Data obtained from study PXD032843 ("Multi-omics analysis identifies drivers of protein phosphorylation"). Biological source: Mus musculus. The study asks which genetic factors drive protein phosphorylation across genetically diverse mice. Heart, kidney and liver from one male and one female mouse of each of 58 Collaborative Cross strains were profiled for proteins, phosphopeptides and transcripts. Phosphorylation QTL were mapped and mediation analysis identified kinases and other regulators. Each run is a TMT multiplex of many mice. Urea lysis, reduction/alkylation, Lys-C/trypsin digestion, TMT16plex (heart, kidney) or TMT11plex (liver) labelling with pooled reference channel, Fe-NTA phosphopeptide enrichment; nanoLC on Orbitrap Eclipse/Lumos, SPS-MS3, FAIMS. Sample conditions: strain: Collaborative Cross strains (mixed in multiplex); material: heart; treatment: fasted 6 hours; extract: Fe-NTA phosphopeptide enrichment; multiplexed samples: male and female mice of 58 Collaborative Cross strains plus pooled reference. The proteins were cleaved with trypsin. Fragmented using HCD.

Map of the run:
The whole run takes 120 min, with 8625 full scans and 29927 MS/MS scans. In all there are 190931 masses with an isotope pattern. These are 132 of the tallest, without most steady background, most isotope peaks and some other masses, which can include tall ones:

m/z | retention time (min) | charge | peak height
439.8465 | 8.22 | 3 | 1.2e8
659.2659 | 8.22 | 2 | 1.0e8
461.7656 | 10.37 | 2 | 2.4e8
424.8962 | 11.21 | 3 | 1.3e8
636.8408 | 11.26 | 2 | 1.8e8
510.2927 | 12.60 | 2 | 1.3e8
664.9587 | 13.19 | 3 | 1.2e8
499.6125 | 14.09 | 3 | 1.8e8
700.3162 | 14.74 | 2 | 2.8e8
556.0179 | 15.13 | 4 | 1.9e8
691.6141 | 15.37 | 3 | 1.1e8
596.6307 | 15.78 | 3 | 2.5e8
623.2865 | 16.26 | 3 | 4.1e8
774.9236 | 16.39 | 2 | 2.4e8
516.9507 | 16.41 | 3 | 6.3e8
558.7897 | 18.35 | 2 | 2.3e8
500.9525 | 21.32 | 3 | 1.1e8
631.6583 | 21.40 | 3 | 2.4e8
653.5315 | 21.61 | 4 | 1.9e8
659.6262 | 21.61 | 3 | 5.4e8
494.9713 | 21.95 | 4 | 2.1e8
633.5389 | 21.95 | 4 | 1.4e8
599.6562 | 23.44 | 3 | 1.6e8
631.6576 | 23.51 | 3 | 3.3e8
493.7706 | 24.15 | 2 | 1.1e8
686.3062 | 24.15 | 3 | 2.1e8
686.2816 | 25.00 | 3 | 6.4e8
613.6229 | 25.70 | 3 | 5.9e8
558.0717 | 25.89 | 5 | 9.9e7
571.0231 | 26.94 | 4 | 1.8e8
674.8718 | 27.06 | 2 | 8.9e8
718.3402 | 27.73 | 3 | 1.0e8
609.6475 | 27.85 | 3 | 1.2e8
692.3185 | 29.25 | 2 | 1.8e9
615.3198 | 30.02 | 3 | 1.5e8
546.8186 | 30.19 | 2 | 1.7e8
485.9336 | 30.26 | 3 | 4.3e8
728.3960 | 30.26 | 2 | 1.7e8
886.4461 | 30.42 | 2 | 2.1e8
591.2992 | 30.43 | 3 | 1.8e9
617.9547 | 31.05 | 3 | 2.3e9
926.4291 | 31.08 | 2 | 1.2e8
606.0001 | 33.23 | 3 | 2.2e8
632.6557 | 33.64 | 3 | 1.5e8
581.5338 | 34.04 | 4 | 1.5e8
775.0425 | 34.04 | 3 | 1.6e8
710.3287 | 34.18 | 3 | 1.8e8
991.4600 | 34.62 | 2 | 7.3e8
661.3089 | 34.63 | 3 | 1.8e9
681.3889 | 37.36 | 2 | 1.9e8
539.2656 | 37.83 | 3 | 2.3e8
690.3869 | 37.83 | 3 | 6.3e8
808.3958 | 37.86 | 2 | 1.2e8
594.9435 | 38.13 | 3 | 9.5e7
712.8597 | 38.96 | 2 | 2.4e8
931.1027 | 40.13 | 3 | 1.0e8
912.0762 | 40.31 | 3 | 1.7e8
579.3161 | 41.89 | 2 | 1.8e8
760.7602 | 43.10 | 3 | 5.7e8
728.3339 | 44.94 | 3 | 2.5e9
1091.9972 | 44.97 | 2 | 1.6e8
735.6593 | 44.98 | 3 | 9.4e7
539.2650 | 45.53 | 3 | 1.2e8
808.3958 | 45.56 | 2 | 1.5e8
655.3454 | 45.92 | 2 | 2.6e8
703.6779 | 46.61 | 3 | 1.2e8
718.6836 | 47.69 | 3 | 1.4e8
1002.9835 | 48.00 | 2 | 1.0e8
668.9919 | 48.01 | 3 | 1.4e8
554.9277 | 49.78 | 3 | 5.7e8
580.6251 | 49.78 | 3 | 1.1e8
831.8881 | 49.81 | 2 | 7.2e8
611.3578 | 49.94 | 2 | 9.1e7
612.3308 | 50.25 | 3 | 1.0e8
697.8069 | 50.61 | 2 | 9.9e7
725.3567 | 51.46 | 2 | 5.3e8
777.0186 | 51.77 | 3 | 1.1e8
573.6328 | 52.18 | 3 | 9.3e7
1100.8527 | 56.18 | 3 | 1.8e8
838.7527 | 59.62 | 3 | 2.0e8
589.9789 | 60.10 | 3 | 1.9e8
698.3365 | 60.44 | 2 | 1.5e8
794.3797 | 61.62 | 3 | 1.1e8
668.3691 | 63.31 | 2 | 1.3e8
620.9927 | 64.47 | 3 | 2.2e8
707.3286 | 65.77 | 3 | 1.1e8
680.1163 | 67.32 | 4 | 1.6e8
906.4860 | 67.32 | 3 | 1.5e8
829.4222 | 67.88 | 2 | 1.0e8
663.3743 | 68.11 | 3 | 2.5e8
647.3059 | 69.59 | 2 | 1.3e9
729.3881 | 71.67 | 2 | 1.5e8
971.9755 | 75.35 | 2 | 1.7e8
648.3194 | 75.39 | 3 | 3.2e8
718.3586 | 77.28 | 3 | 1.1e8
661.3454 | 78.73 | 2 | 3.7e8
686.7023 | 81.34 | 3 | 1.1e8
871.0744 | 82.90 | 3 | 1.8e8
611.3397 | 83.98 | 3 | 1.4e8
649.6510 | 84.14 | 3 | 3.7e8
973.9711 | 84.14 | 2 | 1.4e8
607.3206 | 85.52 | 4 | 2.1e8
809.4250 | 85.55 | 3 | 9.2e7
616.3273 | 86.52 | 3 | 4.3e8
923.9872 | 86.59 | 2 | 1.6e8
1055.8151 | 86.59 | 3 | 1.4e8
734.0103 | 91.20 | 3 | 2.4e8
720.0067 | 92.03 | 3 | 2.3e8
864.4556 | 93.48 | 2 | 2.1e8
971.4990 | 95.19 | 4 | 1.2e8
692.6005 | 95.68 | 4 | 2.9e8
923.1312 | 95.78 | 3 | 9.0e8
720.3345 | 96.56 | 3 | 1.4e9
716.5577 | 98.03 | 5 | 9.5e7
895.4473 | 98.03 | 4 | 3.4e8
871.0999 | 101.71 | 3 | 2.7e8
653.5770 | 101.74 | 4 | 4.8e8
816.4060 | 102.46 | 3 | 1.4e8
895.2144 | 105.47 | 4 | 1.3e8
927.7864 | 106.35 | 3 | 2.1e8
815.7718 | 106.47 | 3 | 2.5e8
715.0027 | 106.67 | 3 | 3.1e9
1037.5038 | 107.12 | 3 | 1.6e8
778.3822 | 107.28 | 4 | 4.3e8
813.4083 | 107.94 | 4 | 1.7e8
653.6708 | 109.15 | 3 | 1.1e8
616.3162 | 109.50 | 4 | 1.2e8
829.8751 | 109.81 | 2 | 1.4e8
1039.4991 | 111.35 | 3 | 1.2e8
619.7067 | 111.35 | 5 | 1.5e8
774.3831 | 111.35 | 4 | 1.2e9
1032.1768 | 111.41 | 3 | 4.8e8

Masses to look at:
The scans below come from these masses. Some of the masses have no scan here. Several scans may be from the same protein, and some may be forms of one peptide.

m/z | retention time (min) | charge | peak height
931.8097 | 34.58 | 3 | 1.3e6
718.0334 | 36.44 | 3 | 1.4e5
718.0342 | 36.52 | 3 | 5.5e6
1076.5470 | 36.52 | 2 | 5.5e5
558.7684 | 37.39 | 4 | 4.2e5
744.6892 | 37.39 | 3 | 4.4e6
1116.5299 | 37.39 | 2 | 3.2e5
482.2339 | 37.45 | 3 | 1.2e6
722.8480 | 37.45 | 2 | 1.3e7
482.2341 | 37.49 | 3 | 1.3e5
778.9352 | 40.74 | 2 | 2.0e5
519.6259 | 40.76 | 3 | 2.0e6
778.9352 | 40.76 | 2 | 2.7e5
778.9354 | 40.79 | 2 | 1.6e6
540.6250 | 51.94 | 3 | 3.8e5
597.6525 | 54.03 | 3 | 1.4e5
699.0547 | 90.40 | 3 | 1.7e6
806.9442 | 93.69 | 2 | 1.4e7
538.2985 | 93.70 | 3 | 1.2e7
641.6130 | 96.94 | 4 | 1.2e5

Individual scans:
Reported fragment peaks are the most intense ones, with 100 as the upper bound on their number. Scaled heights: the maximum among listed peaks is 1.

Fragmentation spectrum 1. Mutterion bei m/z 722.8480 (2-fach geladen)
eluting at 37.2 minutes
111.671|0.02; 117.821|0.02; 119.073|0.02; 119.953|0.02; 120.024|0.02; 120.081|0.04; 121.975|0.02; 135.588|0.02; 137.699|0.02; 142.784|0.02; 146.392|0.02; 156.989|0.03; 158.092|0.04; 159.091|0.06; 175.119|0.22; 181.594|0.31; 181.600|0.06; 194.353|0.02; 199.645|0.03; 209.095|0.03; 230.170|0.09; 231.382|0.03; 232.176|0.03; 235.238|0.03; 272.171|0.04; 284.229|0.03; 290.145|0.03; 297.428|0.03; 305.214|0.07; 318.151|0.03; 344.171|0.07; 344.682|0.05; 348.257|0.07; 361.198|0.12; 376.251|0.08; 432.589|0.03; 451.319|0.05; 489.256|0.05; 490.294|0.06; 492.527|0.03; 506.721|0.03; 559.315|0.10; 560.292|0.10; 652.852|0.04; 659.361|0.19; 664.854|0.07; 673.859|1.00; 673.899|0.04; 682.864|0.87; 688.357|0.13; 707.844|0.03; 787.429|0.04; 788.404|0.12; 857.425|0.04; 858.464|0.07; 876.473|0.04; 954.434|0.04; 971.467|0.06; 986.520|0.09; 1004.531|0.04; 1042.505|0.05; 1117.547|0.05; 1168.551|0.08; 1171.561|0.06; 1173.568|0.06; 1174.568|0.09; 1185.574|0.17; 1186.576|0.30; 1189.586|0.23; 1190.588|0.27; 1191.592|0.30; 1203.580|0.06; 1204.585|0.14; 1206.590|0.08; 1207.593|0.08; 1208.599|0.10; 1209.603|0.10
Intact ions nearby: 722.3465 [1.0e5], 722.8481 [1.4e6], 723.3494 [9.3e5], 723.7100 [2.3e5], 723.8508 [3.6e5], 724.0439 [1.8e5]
Leading candidate: [+304.2071]-ANS[+79.9663]EVAQWR
Reliability: 99%
Labelled peaks: y1-NH3 (158.092) | W immonium (159.091) | y1 (175.119) | tag ion (305.214) | y2-NH3 (344.171) | a1 (348.257) | y2 (361.198) | b1 (376.251) | y3 (489.256) | b2 (490.294) | b3-H3PO4 (559.315) | y4 (560.292) | y5 (659.361) | prec-H3PO4++ (673.859) | b4-H3PO4 (688.357) | b5-H3PO4 (787.429) | y6 (788.404) | y7-H3PO4 (857.425) | b6-H3PO4 (858.464) | y8-H3PO4 (971.467) | b7-H3PO4 (986.520)

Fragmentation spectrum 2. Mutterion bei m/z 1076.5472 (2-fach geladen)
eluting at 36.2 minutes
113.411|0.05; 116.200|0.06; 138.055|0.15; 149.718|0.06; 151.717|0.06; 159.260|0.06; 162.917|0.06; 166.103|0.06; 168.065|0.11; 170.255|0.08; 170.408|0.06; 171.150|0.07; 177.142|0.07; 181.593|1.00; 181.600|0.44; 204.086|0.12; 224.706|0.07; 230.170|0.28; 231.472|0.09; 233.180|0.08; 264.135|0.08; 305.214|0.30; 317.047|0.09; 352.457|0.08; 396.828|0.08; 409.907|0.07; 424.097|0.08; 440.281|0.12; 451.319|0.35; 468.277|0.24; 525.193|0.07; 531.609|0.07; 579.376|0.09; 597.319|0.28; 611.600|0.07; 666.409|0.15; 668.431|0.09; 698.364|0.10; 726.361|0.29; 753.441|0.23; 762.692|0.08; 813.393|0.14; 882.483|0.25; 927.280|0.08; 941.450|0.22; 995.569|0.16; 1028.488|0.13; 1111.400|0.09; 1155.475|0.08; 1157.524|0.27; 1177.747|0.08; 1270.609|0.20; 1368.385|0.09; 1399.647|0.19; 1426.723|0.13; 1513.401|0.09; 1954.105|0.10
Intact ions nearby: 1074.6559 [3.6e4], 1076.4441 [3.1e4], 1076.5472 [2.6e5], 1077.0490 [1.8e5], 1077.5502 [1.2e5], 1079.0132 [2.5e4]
Leading candidate: [+304.2071]-YEESQSELESSQK[+304.2071]
Reliability: 99%
Labelled peaks: tag ion (305.214) | a1 (440.281) | y1 (451.319) | b1 (468.277) | y2 (579.376) | b2 (597.319) | y3 (666.409) | a3 (698.364) | b3 (726.361) | y4 (753.441) | b4 (813.393) | y5 (882.483) | b5 (941.450) | y6 (995.569) | b6 (1028.488) | b7 (1157.524) | b8 (1270.609) | b9 (1399.647) | y10 (1426.723)

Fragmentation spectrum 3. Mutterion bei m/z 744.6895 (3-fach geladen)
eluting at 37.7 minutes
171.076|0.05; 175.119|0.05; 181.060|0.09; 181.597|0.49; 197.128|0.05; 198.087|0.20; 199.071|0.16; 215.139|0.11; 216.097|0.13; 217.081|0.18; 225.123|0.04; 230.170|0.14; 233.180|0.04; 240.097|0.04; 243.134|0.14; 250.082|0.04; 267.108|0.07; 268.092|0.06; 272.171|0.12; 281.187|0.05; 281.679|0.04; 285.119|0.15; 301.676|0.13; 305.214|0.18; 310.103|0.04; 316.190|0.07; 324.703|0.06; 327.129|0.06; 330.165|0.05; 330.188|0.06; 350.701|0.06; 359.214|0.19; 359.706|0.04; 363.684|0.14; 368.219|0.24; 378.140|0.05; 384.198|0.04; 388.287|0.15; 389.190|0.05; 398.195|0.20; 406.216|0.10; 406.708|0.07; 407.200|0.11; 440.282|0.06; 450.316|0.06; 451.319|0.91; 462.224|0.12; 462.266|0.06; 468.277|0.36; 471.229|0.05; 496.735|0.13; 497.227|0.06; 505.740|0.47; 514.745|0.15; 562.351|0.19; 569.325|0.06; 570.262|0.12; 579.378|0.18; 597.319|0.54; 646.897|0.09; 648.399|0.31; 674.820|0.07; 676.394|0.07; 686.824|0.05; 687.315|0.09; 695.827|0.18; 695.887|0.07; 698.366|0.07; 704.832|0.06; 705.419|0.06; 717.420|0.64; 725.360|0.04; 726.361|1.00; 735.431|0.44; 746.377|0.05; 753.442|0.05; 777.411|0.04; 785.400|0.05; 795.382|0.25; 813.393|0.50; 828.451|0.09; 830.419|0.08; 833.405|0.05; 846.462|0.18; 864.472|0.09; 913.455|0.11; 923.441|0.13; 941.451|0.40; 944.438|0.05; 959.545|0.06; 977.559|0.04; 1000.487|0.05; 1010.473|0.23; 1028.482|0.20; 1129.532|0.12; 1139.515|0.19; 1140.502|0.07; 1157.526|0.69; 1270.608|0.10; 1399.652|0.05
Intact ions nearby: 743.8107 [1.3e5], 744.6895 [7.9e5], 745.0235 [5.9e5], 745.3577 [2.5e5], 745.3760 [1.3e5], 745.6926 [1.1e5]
Against scan 2, this peptide measures about 79.97 Da heavier. Recurring here: that scan's b4, b5, b6, b7, b8, b9, y1 and y2. Moved by the same mass: scan 2's y3 to 746.377, y4 to 833.405.
Leading candidate: [+304.2071]-YEESQSELESS[+79.9663]QK[+304.2071]
Reliability: 99%
Labelled peaks: int(SQ-H2O) (198.087) | int(ES-H2O) (199.071) | int(EL-CO) (215.139) | int(SQ) (216.097) | int(ES) (217.081) | int(EL-H2O) (225.123) | int(EL) (243.134) | y2-NH3++ (281.679) | tag ion (305.214) | y3-H3PO4++ (324.703) | int(SEL) (330.165) | y4-H3PO4++ (368.219) | a1 (440.282) | y1 (451.319) | b1 (468.277) | y2-NH3 (562.351) | a2 (569.325) | y2 (579.378) | b2 (597.319) | y3-H3PO4 (648.399) | a3 (698.366) | b3 (726.361) | y4-H3PO4 (735.431) | y3 (746.377) | a4 (785.400) | b4-H2O (795.382) | b4 (813.393) | y4 (833.405) | y5-H3PO4 (864.472) | a5 (913.455) | b5-H2O (923.441) | b5 (941.451) | y5-H2O (944.438) | y6-H3PO4 (977.559) | a6 (1000.487) | b6-H2O (1010.473) | b6 (1028.482) | a7 (1129.532) | b7-H2O (1139.515) | b7-NH3 (1140.502) | b7 (1157.526) | b8 (1270.608) | b9 (1399.652)

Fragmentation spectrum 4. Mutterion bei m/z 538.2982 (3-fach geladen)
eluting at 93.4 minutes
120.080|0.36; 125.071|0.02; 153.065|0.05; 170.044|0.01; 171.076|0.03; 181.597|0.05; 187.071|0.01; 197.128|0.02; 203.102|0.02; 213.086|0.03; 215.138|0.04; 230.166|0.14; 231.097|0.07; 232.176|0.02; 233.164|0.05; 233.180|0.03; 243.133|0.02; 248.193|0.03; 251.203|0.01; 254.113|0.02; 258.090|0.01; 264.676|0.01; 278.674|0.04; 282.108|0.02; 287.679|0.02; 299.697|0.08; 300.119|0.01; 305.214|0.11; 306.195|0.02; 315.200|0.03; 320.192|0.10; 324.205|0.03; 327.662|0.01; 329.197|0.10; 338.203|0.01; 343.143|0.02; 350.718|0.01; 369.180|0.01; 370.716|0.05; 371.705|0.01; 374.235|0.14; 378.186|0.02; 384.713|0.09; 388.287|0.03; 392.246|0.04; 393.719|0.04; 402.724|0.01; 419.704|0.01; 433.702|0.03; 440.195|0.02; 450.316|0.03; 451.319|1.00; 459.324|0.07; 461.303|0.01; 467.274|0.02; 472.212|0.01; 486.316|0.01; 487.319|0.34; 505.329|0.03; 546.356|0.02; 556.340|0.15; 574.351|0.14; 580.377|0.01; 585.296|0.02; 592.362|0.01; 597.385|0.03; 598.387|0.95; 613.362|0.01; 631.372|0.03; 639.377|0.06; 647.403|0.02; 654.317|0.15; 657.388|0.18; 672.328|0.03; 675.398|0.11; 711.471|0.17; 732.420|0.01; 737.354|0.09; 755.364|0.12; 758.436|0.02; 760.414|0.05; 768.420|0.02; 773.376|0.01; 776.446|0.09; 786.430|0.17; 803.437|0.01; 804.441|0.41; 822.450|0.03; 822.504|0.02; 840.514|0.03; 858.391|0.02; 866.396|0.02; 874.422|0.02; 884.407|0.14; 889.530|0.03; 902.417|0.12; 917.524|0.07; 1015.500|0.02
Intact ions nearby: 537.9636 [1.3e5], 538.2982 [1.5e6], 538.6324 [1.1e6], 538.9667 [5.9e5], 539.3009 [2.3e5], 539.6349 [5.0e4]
Leading candidate: [+304.2071]-S[+79.9663]LSTELFK[+304.2071]
Reliability: 90%
Labelled peaks: F immonium (120.080) | int(TE-CO) (203.102) | int(TE-H2O) (213.086) | int(EL-CO) (215.138) | int(TE) (231.097) | int(EL) (243.133) | y2++ (299.697) | tag ion (305.214) | y1 (451.319) | b1 (472.212) | b2-H3PO4 (487.319) | b3-H3PO4 (574.351) | y2-H2O (580.377) | b2 (585.296) | y2 (598.387) | b3-H2O (654.317) | b3 (672.328) | b4-H3PO4 (675.398) | y3 (711.471) | b4-H2O (755.364) | b4 (773.376) | b5-H3PO4 (804.441) | y4-H2O (822.504) | y4 (840.514) | a5 (874.422) | b5-H2O (884.407) | b5 (902.417) | b6-H3PO4 (917.524) | b6 (1015.500)

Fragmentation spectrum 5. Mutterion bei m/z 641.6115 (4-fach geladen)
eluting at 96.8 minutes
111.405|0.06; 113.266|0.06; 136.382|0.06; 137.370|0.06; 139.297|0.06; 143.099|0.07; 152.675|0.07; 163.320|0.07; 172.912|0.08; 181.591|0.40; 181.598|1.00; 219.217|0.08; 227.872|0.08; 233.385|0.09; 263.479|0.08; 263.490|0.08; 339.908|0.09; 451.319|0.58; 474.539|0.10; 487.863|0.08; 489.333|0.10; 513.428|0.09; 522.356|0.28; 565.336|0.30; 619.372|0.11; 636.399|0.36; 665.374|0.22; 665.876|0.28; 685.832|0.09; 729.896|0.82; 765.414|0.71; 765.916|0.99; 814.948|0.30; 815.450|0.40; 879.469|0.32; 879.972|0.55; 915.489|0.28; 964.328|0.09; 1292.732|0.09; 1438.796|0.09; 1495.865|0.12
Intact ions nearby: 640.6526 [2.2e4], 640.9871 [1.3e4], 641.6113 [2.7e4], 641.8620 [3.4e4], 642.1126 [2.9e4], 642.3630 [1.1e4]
Leading candidate: [+304.2071]-LAQRLQDAEEAVEAVNAK[+304.2071]
Reliability: 99%
Labelled peaks: y1 (451.319) | b2 (489.333) | y2 (522.356) | b7++ (565.336) | y3-NH3 (619.372) | y3 (636.399) | b9++ (665.374) | b9++ isotope (665.876) | b10++ (729.896) | b11++ (765.414) | b11++ isotope (765.916) | b12++ (814.948) | b12++ isotope (815.450) | b13++ (879.469) | b13++ isotope (879.972)

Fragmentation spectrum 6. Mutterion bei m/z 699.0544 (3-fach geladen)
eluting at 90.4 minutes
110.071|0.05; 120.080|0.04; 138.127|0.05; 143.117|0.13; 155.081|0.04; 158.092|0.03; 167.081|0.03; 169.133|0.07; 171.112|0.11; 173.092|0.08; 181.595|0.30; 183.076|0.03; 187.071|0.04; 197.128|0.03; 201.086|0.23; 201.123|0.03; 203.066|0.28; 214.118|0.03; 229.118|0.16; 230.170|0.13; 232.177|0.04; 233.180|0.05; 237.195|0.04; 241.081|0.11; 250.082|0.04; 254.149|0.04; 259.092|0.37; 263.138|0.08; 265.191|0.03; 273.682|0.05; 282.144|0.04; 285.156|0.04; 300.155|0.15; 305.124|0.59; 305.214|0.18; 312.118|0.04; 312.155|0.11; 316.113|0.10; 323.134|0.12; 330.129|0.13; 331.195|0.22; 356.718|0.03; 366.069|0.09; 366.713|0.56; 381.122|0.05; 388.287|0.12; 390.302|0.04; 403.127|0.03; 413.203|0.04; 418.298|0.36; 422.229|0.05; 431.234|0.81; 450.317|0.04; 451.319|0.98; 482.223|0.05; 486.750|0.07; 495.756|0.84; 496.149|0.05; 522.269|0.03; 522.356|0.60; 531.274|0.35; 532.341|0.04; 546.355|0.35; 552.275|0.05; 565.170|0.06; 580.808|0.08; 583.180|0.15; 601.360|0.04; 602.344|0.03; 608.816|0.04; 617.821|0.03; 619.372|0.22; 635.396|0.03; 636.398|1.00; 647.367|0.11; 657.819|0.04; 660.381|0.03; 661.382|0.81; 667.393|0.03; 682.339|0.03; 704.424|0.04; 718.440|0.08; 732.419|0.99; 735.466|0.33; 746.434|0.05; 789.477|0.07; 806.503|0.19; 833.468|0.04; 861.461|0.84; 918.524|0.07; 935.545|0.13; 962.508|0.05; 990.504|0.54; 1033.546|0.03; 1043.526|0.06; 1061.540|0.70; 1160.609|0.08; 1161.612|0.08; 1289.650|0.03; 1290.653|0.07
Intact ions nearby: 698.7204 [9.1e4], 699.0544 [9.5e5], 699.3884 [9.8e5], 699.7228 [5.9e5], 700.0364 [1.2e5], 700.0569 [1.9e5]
Compared with scan 5, the neutral mass is about 468.28 Da lighter. Recurring here: that scan's y1, y2 and y3.
Leading candidate: [+304.2071]-LQDAEEAVEAVNAK[+304.2071]
Reliability: 99%
Labelled peaks: int(AV-CO) (143.117) | int(AV) (171.112) | int(AE-CO) (173.092) | int(AE-H2O) (183.076) | int(DA) (187.071) | int(AE) (201.086) | int(VE-CO) (201.123) | int(VN) (214.118) | int(VE) (229.118) | int(EE-H2O) (241.081) | int(EE) (259.092) | int(EAV-H2O) (282.144) | int(AVN) (285.156) | int(EAV) (300.155) | tag ion (305.214) | int(AEE-H2O) (312.118) | int(DAE) (316.113) | int(AEE) (330.129) | a1 (390.302) | b1 (418.298) | y1 (451.319) | y2 (522.356) | b2 (546.355) | y3-NH3 (619.372) | y3 (636.398) | b3 (661.382) | a4 (704.424) | y4-NH3 (718.440) | b4 (732.419) | y4 (735.466) | y5-NH3 (789.477) | y5 (806.503) | a5 (833.468) | b5 (861.461) | y6-NH3 (918.524) | y6 (935.545) | a6 (962.508) | b6 (990.504) | a7 (1033.546) | b7-H2O (1043.526) | b7 (1061.540) | b8 (1160.609) | b8 isotope (1161.612) | b9 (1289.650)

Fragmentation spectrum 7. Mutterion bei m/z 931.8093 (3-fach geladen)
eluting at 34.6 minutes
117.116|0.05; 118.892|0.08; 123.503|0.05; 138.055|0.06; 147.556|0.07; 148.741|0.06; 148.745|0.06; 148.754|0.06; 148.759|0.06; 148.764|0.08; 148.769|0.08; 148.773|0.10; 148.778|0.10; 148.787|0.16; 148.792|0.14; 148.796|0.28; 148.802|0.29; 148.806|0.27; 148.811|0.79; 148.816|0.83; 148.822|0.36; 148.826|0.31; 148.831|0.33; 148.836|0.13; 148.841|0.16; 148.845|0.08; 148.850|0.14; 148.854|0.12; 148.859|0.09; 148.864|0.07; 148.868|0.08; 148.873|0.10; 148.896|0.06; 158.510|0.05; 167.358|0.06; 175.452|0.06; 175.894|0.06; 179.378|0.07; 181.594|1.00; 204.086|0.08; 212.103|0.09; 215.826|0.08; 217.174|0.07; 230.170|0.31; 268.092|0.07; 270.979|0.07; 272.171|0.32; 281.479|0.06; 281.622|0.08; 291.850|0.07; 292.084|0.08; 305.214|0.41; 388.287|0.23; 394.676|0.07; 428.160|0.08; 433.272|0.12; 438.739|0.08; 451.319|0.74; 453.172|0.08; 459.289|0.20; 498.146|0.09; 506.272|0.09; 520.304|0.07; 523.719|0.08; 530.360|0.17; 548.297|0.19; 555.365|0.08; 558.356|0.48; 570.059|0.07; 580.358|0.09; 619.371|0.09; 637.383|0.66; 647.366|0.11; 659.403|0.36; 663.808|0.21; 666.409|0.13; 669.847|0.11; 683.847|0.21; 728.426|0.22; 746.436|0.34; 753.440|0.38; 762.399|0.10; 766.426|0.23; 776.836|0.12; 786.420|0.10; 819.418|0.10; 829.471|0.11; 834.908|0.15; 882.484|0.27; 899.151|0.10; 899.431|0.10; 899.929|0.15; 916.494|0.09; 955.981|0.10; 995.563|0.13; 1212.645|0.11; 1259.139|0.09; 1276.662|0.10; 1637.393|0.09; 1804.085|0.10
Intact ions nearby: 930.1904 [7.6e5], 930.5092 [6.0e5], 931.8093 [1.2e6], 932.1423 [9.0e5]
Leading candidate: [+304.2071]-QK[+304.2071]Y[+79.9663]EESQSELESSQK[+304.2071] isolated at M+1
Reliability: 90%
Labelled peaks: tag ion (305.214) | b1 (433.272) | y1 (451.319) | y3 (666.409) | b5++ (683.847) | y4 (753.440) | b8++ (834.908) | y5 (882.484) | b9++ (899.431) | b9++ isotope (899.929) | y6 (995.563)

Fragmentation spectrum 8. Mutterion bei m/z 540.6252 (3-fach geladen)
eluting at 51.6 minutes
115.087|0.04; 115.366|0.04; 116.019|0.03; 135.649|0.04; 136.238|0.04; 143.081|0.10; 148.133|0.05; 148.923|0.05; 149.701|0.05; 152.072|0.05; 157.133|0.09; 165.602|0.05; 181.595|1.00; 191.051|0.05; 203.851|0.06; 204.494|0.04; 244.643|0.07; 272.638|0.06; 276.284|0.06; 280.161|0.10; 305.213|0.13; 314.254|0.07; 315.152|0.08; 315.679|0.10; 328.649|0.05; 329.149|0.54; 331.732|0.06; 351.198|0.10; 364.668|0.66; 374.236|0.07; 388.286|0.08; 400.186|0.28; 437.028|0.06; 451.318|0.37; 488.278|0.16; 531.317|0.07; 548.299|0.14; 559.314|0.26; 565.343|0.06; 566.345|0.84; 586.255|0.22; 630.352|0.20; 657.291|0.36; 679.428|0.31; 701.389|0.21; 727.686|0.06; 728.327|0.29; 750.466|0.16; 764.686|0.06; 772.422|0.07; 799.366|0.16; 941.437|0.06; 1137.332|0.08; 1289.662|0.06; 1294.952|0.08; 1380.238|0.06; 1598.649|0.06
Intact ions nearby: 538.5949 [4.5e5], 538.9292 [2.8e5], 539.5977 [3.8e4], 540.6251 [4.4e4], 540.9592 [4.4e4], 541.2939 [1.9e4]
Leading candidate: [+304.2071]-S[+79.9663]NAAAAALDK[+304.2071]
Reliability: 99%
Labelled peaks: int(AA-CO) (115.087) | int(AA) (143.081) | tag ion (305.213) | y1 (451.318) | b2-H3PO4 (488.278) | b3-H3PO4 (559.314) | y2 (566.345) | b2 (586.255) | b4-H3PO4 (630.352) | b3 (657.291) | y3 (679.428) | b5-H3PO4 (701.389) | b4 (728.327) | y4 (750.466) | b6-H3PO4 (772.422) | b5 (799.366) | b7 (941.437)

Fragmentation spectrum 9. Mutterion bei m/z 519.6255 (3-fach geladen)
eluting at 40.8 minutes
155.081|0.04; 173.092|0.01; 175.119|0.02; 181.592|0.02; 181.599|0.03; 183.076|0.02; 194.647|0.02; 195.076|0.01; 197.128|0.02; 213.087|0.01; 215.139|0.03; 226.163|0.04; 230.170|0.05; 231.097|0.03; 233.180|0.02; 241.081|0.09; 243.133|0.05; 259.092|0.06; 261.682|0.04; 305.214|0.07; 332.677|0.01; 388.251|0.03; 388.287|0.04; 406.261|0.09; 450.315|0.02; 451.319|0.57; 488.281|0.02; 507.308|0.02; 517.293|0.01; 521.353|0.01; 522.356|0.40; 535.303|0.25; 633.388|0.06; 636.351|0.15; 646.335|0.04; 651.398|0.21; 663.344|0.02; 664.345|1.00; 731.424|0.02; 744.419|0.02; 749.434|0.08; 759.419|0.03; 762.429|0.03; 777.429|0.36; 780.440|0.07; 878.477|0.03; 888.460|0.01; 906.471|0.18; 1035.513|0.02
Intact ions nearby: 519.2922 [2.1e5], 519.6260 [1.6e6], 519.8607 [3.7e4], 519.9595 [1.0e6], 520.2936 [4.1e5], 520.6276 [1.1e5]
Leading candidate: [+304.2071]-TEELEEAK[+304.2071]
Reliability: 99%
Labelled peaks: int(EL-CO) (215.139) | y1++ (226.163) | int(EE-CO) (231.097) | int(EE-H2O) (241.081) | int(EL) (243.133) | int(EE) (259.092) | y2++ (261.682) | tag ion (305.214) | b1 (406.261) | y1 (451.319) | a2 (507.308) | b2-H2O (517.293) | y2 (522.356) | b2 (535.303) | y3-H2O (633.388) | a3 (636.351) | b3-H2O (646.335) | y3 (651.398) | b3 (664.345) | a4 (749.434) | b4-H2O (759.419) | y4-H2O (762.429) | b4 (777.429) | y4 (780.440) | a5 (878.477) | b5-H2O (888.460) | b5 (906.471) | b6 (1035.513)

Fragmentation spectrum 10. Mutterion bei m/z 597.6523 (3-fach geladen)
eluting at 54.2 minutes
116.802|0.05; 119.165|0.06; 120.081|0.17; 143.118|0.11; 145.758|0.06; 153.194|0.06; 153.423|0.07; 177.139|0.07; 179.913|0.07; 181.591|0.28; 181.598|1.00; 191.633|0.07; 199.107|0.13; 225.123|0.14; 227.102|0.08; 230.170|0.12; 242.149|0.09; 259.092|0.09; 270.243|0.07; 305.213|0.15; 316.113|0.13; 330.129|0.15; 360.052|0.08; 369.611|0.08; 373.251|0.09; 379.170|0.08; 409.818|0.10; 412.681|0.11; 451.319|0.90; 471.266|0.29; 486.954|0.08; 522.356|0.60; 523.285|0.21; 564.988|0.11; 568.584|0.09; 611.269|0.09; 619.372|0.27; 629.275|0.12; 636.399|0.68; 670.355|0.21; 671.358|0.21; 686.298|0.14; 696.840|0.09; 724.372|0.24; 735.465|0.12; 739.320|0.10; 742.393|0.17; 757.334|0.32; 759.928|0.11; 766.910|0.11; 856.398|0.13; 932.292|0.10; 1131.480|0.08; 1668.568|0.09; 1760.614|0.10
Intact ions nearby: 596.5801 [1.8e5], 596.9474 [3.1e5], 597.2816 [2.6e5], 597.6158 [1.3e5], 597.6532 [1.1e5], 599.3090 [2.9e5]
Compared with scan 6, the neutral mass is about 304.21 Da lighter. The peaks in common include that scan's y1, y2, y3 and y4. Moved by the same mass: scan 6's b2 to 242.149, b6 to 686.298, b7 to 757.334, b8 to 856.398.
Leading candidate: LQDAEEAVEAVNAK[+304.2071]
Reliability: 99%
Labelled peaks: b2-NH3 (225.123) | b2 (242.149) | tag ion (305.213) | int(DAE) (316.113) | int(AEE) (330.129) | y1 (451.319) | y2 (522.356) | y3-NH3 (619.372) | y3 (636.399) | b6 (686.298) | y4 (735.465) | b7-H2O (739.320) | b7 (757.334) | b8 (856.398)

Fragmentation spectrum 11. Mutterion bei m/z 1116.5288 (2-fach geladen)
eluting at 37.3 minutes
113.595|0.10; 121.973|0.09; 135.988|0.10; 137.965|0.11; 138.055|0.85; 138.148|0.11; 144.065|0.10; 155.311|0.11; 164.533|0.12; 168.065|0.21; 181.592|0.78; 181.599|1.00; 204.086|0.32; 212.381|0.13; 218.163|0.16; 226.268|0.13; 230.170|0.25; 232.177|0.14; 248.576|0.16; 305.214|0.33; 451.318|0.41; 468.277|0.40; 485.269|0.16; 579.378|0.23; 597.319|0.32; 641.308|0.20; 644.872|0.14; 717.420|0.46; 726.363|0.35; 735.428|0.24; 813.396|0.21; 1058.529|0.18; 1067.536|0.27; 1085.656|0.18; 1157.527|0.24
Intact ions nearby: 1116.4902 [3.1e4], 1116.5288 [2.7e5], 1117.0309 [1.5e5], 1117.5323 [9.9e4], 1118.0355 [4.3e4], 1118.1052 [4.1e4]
The same neutral mass as scan 3, in a different charge state and at about the same time. Shared peaks include scan 3's b1, b2, b3, b4, b7, y1 and y2.
Leading candidate: [+304.2071]-YEESQSELESS[+79.9663]QK[+304.2071]
Reliability: 55%
Alternatives: [+304.2071]-YEESQSELES[+79.9663]SQK[+304.2071] (40%)
Labelled peaks (first sequence): tag ion (305.214) | y1 (451.318) | b1 (468.277) | y2 (579.378) | b2 (597.319) | b3 (726.363) | y4-H3PO4 (735.428) | b4 (813.396) | prec-H3PO4++ (1067.536) | b7 (1157.527)

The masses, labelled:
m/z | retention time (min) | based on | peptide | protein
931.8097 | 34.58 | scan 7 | [+304.2071]-QK[+304.2071]Y[+79.9663]EESQSELESSQK[+304.2071] isolated at M+1 | Myh6 (or a close relative)
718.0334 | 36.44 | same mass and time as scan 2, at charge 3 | [+304.2071]-YEESQSELESSQK[+304.2071] | Myh6 (or a close relative)
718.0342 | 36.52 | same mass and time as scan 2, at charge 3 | [+304.2071]-YEESQSELESSQK[+304.2071] | Myh6 (or a close relative)
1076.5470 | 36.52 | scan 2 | [+304.2071]-YEESQSELESSQK[+304.2071] | Myh6 (or a close relative)
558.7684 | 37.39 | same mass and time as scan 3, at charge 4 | [+304.2071]-YEESQSELESS[+79.9663]QK[+304.2071] | Myh6 (or a close relative)
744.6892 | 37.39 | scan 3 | [+304.2071]-YEESQSELESS[+79.9663]QK[+304.2071] | Myh6 (or a close relative)
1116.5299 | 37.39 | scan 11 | [+304.2071]-YEESQSELESS[+79.9663]QK[+304.2071] (site uncertain) | Myh6 (or a close relative)
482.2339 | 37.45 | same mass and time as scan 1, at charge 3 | [+304.2071]-ANS[+79.9663]EVAQWR | Myh6 (or a close relative)
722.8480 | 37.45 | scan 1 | [+304.2071]-ANS[+79.9663]EVAQWR | Myh6 (or a close relative)
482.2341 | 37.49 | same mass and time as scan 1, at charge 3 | [+304.2071]-ANS[+79.9663]EVAQWR | Myh6 (or a close relative)
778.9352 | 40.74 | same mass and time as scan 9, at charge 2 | [+304.2071]-TEELEEAK[+304.2071] | Myh6 (or a close relative)
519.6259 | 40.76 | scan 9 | [+304.2071]-TEELEEAK[+304.2071] | Myh6 (or a close relative)
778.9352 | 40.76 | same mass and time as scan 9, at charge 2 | [+304.2071]-TEELEEAK[+304.2071] | Myh6 (or a close relative)
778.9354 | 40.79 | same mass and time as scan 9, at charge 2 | [+304.2071]-TEELEEAK[+304.2071] | Myh6 (or a close relative)
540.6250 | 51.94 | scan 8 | [+304.2071]-S[+79.9663]NAAAAALDK[+304.2071] | Myh6 (or a close relative)
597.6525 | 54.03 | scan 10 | LQDAEEAVEAVNAK[+304.2071] | Myh6 (or a close relative)
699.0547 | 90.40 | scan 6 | [+304.2071]-LQDAEEAVEAVNAK[+304.2071] | Myh6 (or a close relative)
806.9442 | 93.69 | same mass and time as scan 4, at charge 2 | [+304.2071]-S[+79.9663]LSTELFK[+304.2071] | Myh6 (or a close relative)
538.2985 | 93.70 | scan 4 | [+304.2071]-S[+79.9663]LSTELFK[+304.2071] | Myh6 (or a close relative)
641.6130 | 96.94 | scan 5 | [+304.2071]-LAQRLQDAEEAVEAVNAK[+304.2071] | Myh6 (or a close relative)

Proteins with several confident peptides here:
- Scans 1, 2, 3, 4, 5, 6, 7, 8, 9, 10 and 11: 8 peptides of Myosin-6 (Myh6, Q02566). These scans cover residues 1366-1374, 1385-1392, 1395-1412, 1437-1446, 1460-1474 and 1478-1485 of its 1938 residues. Each could also come from a close relative.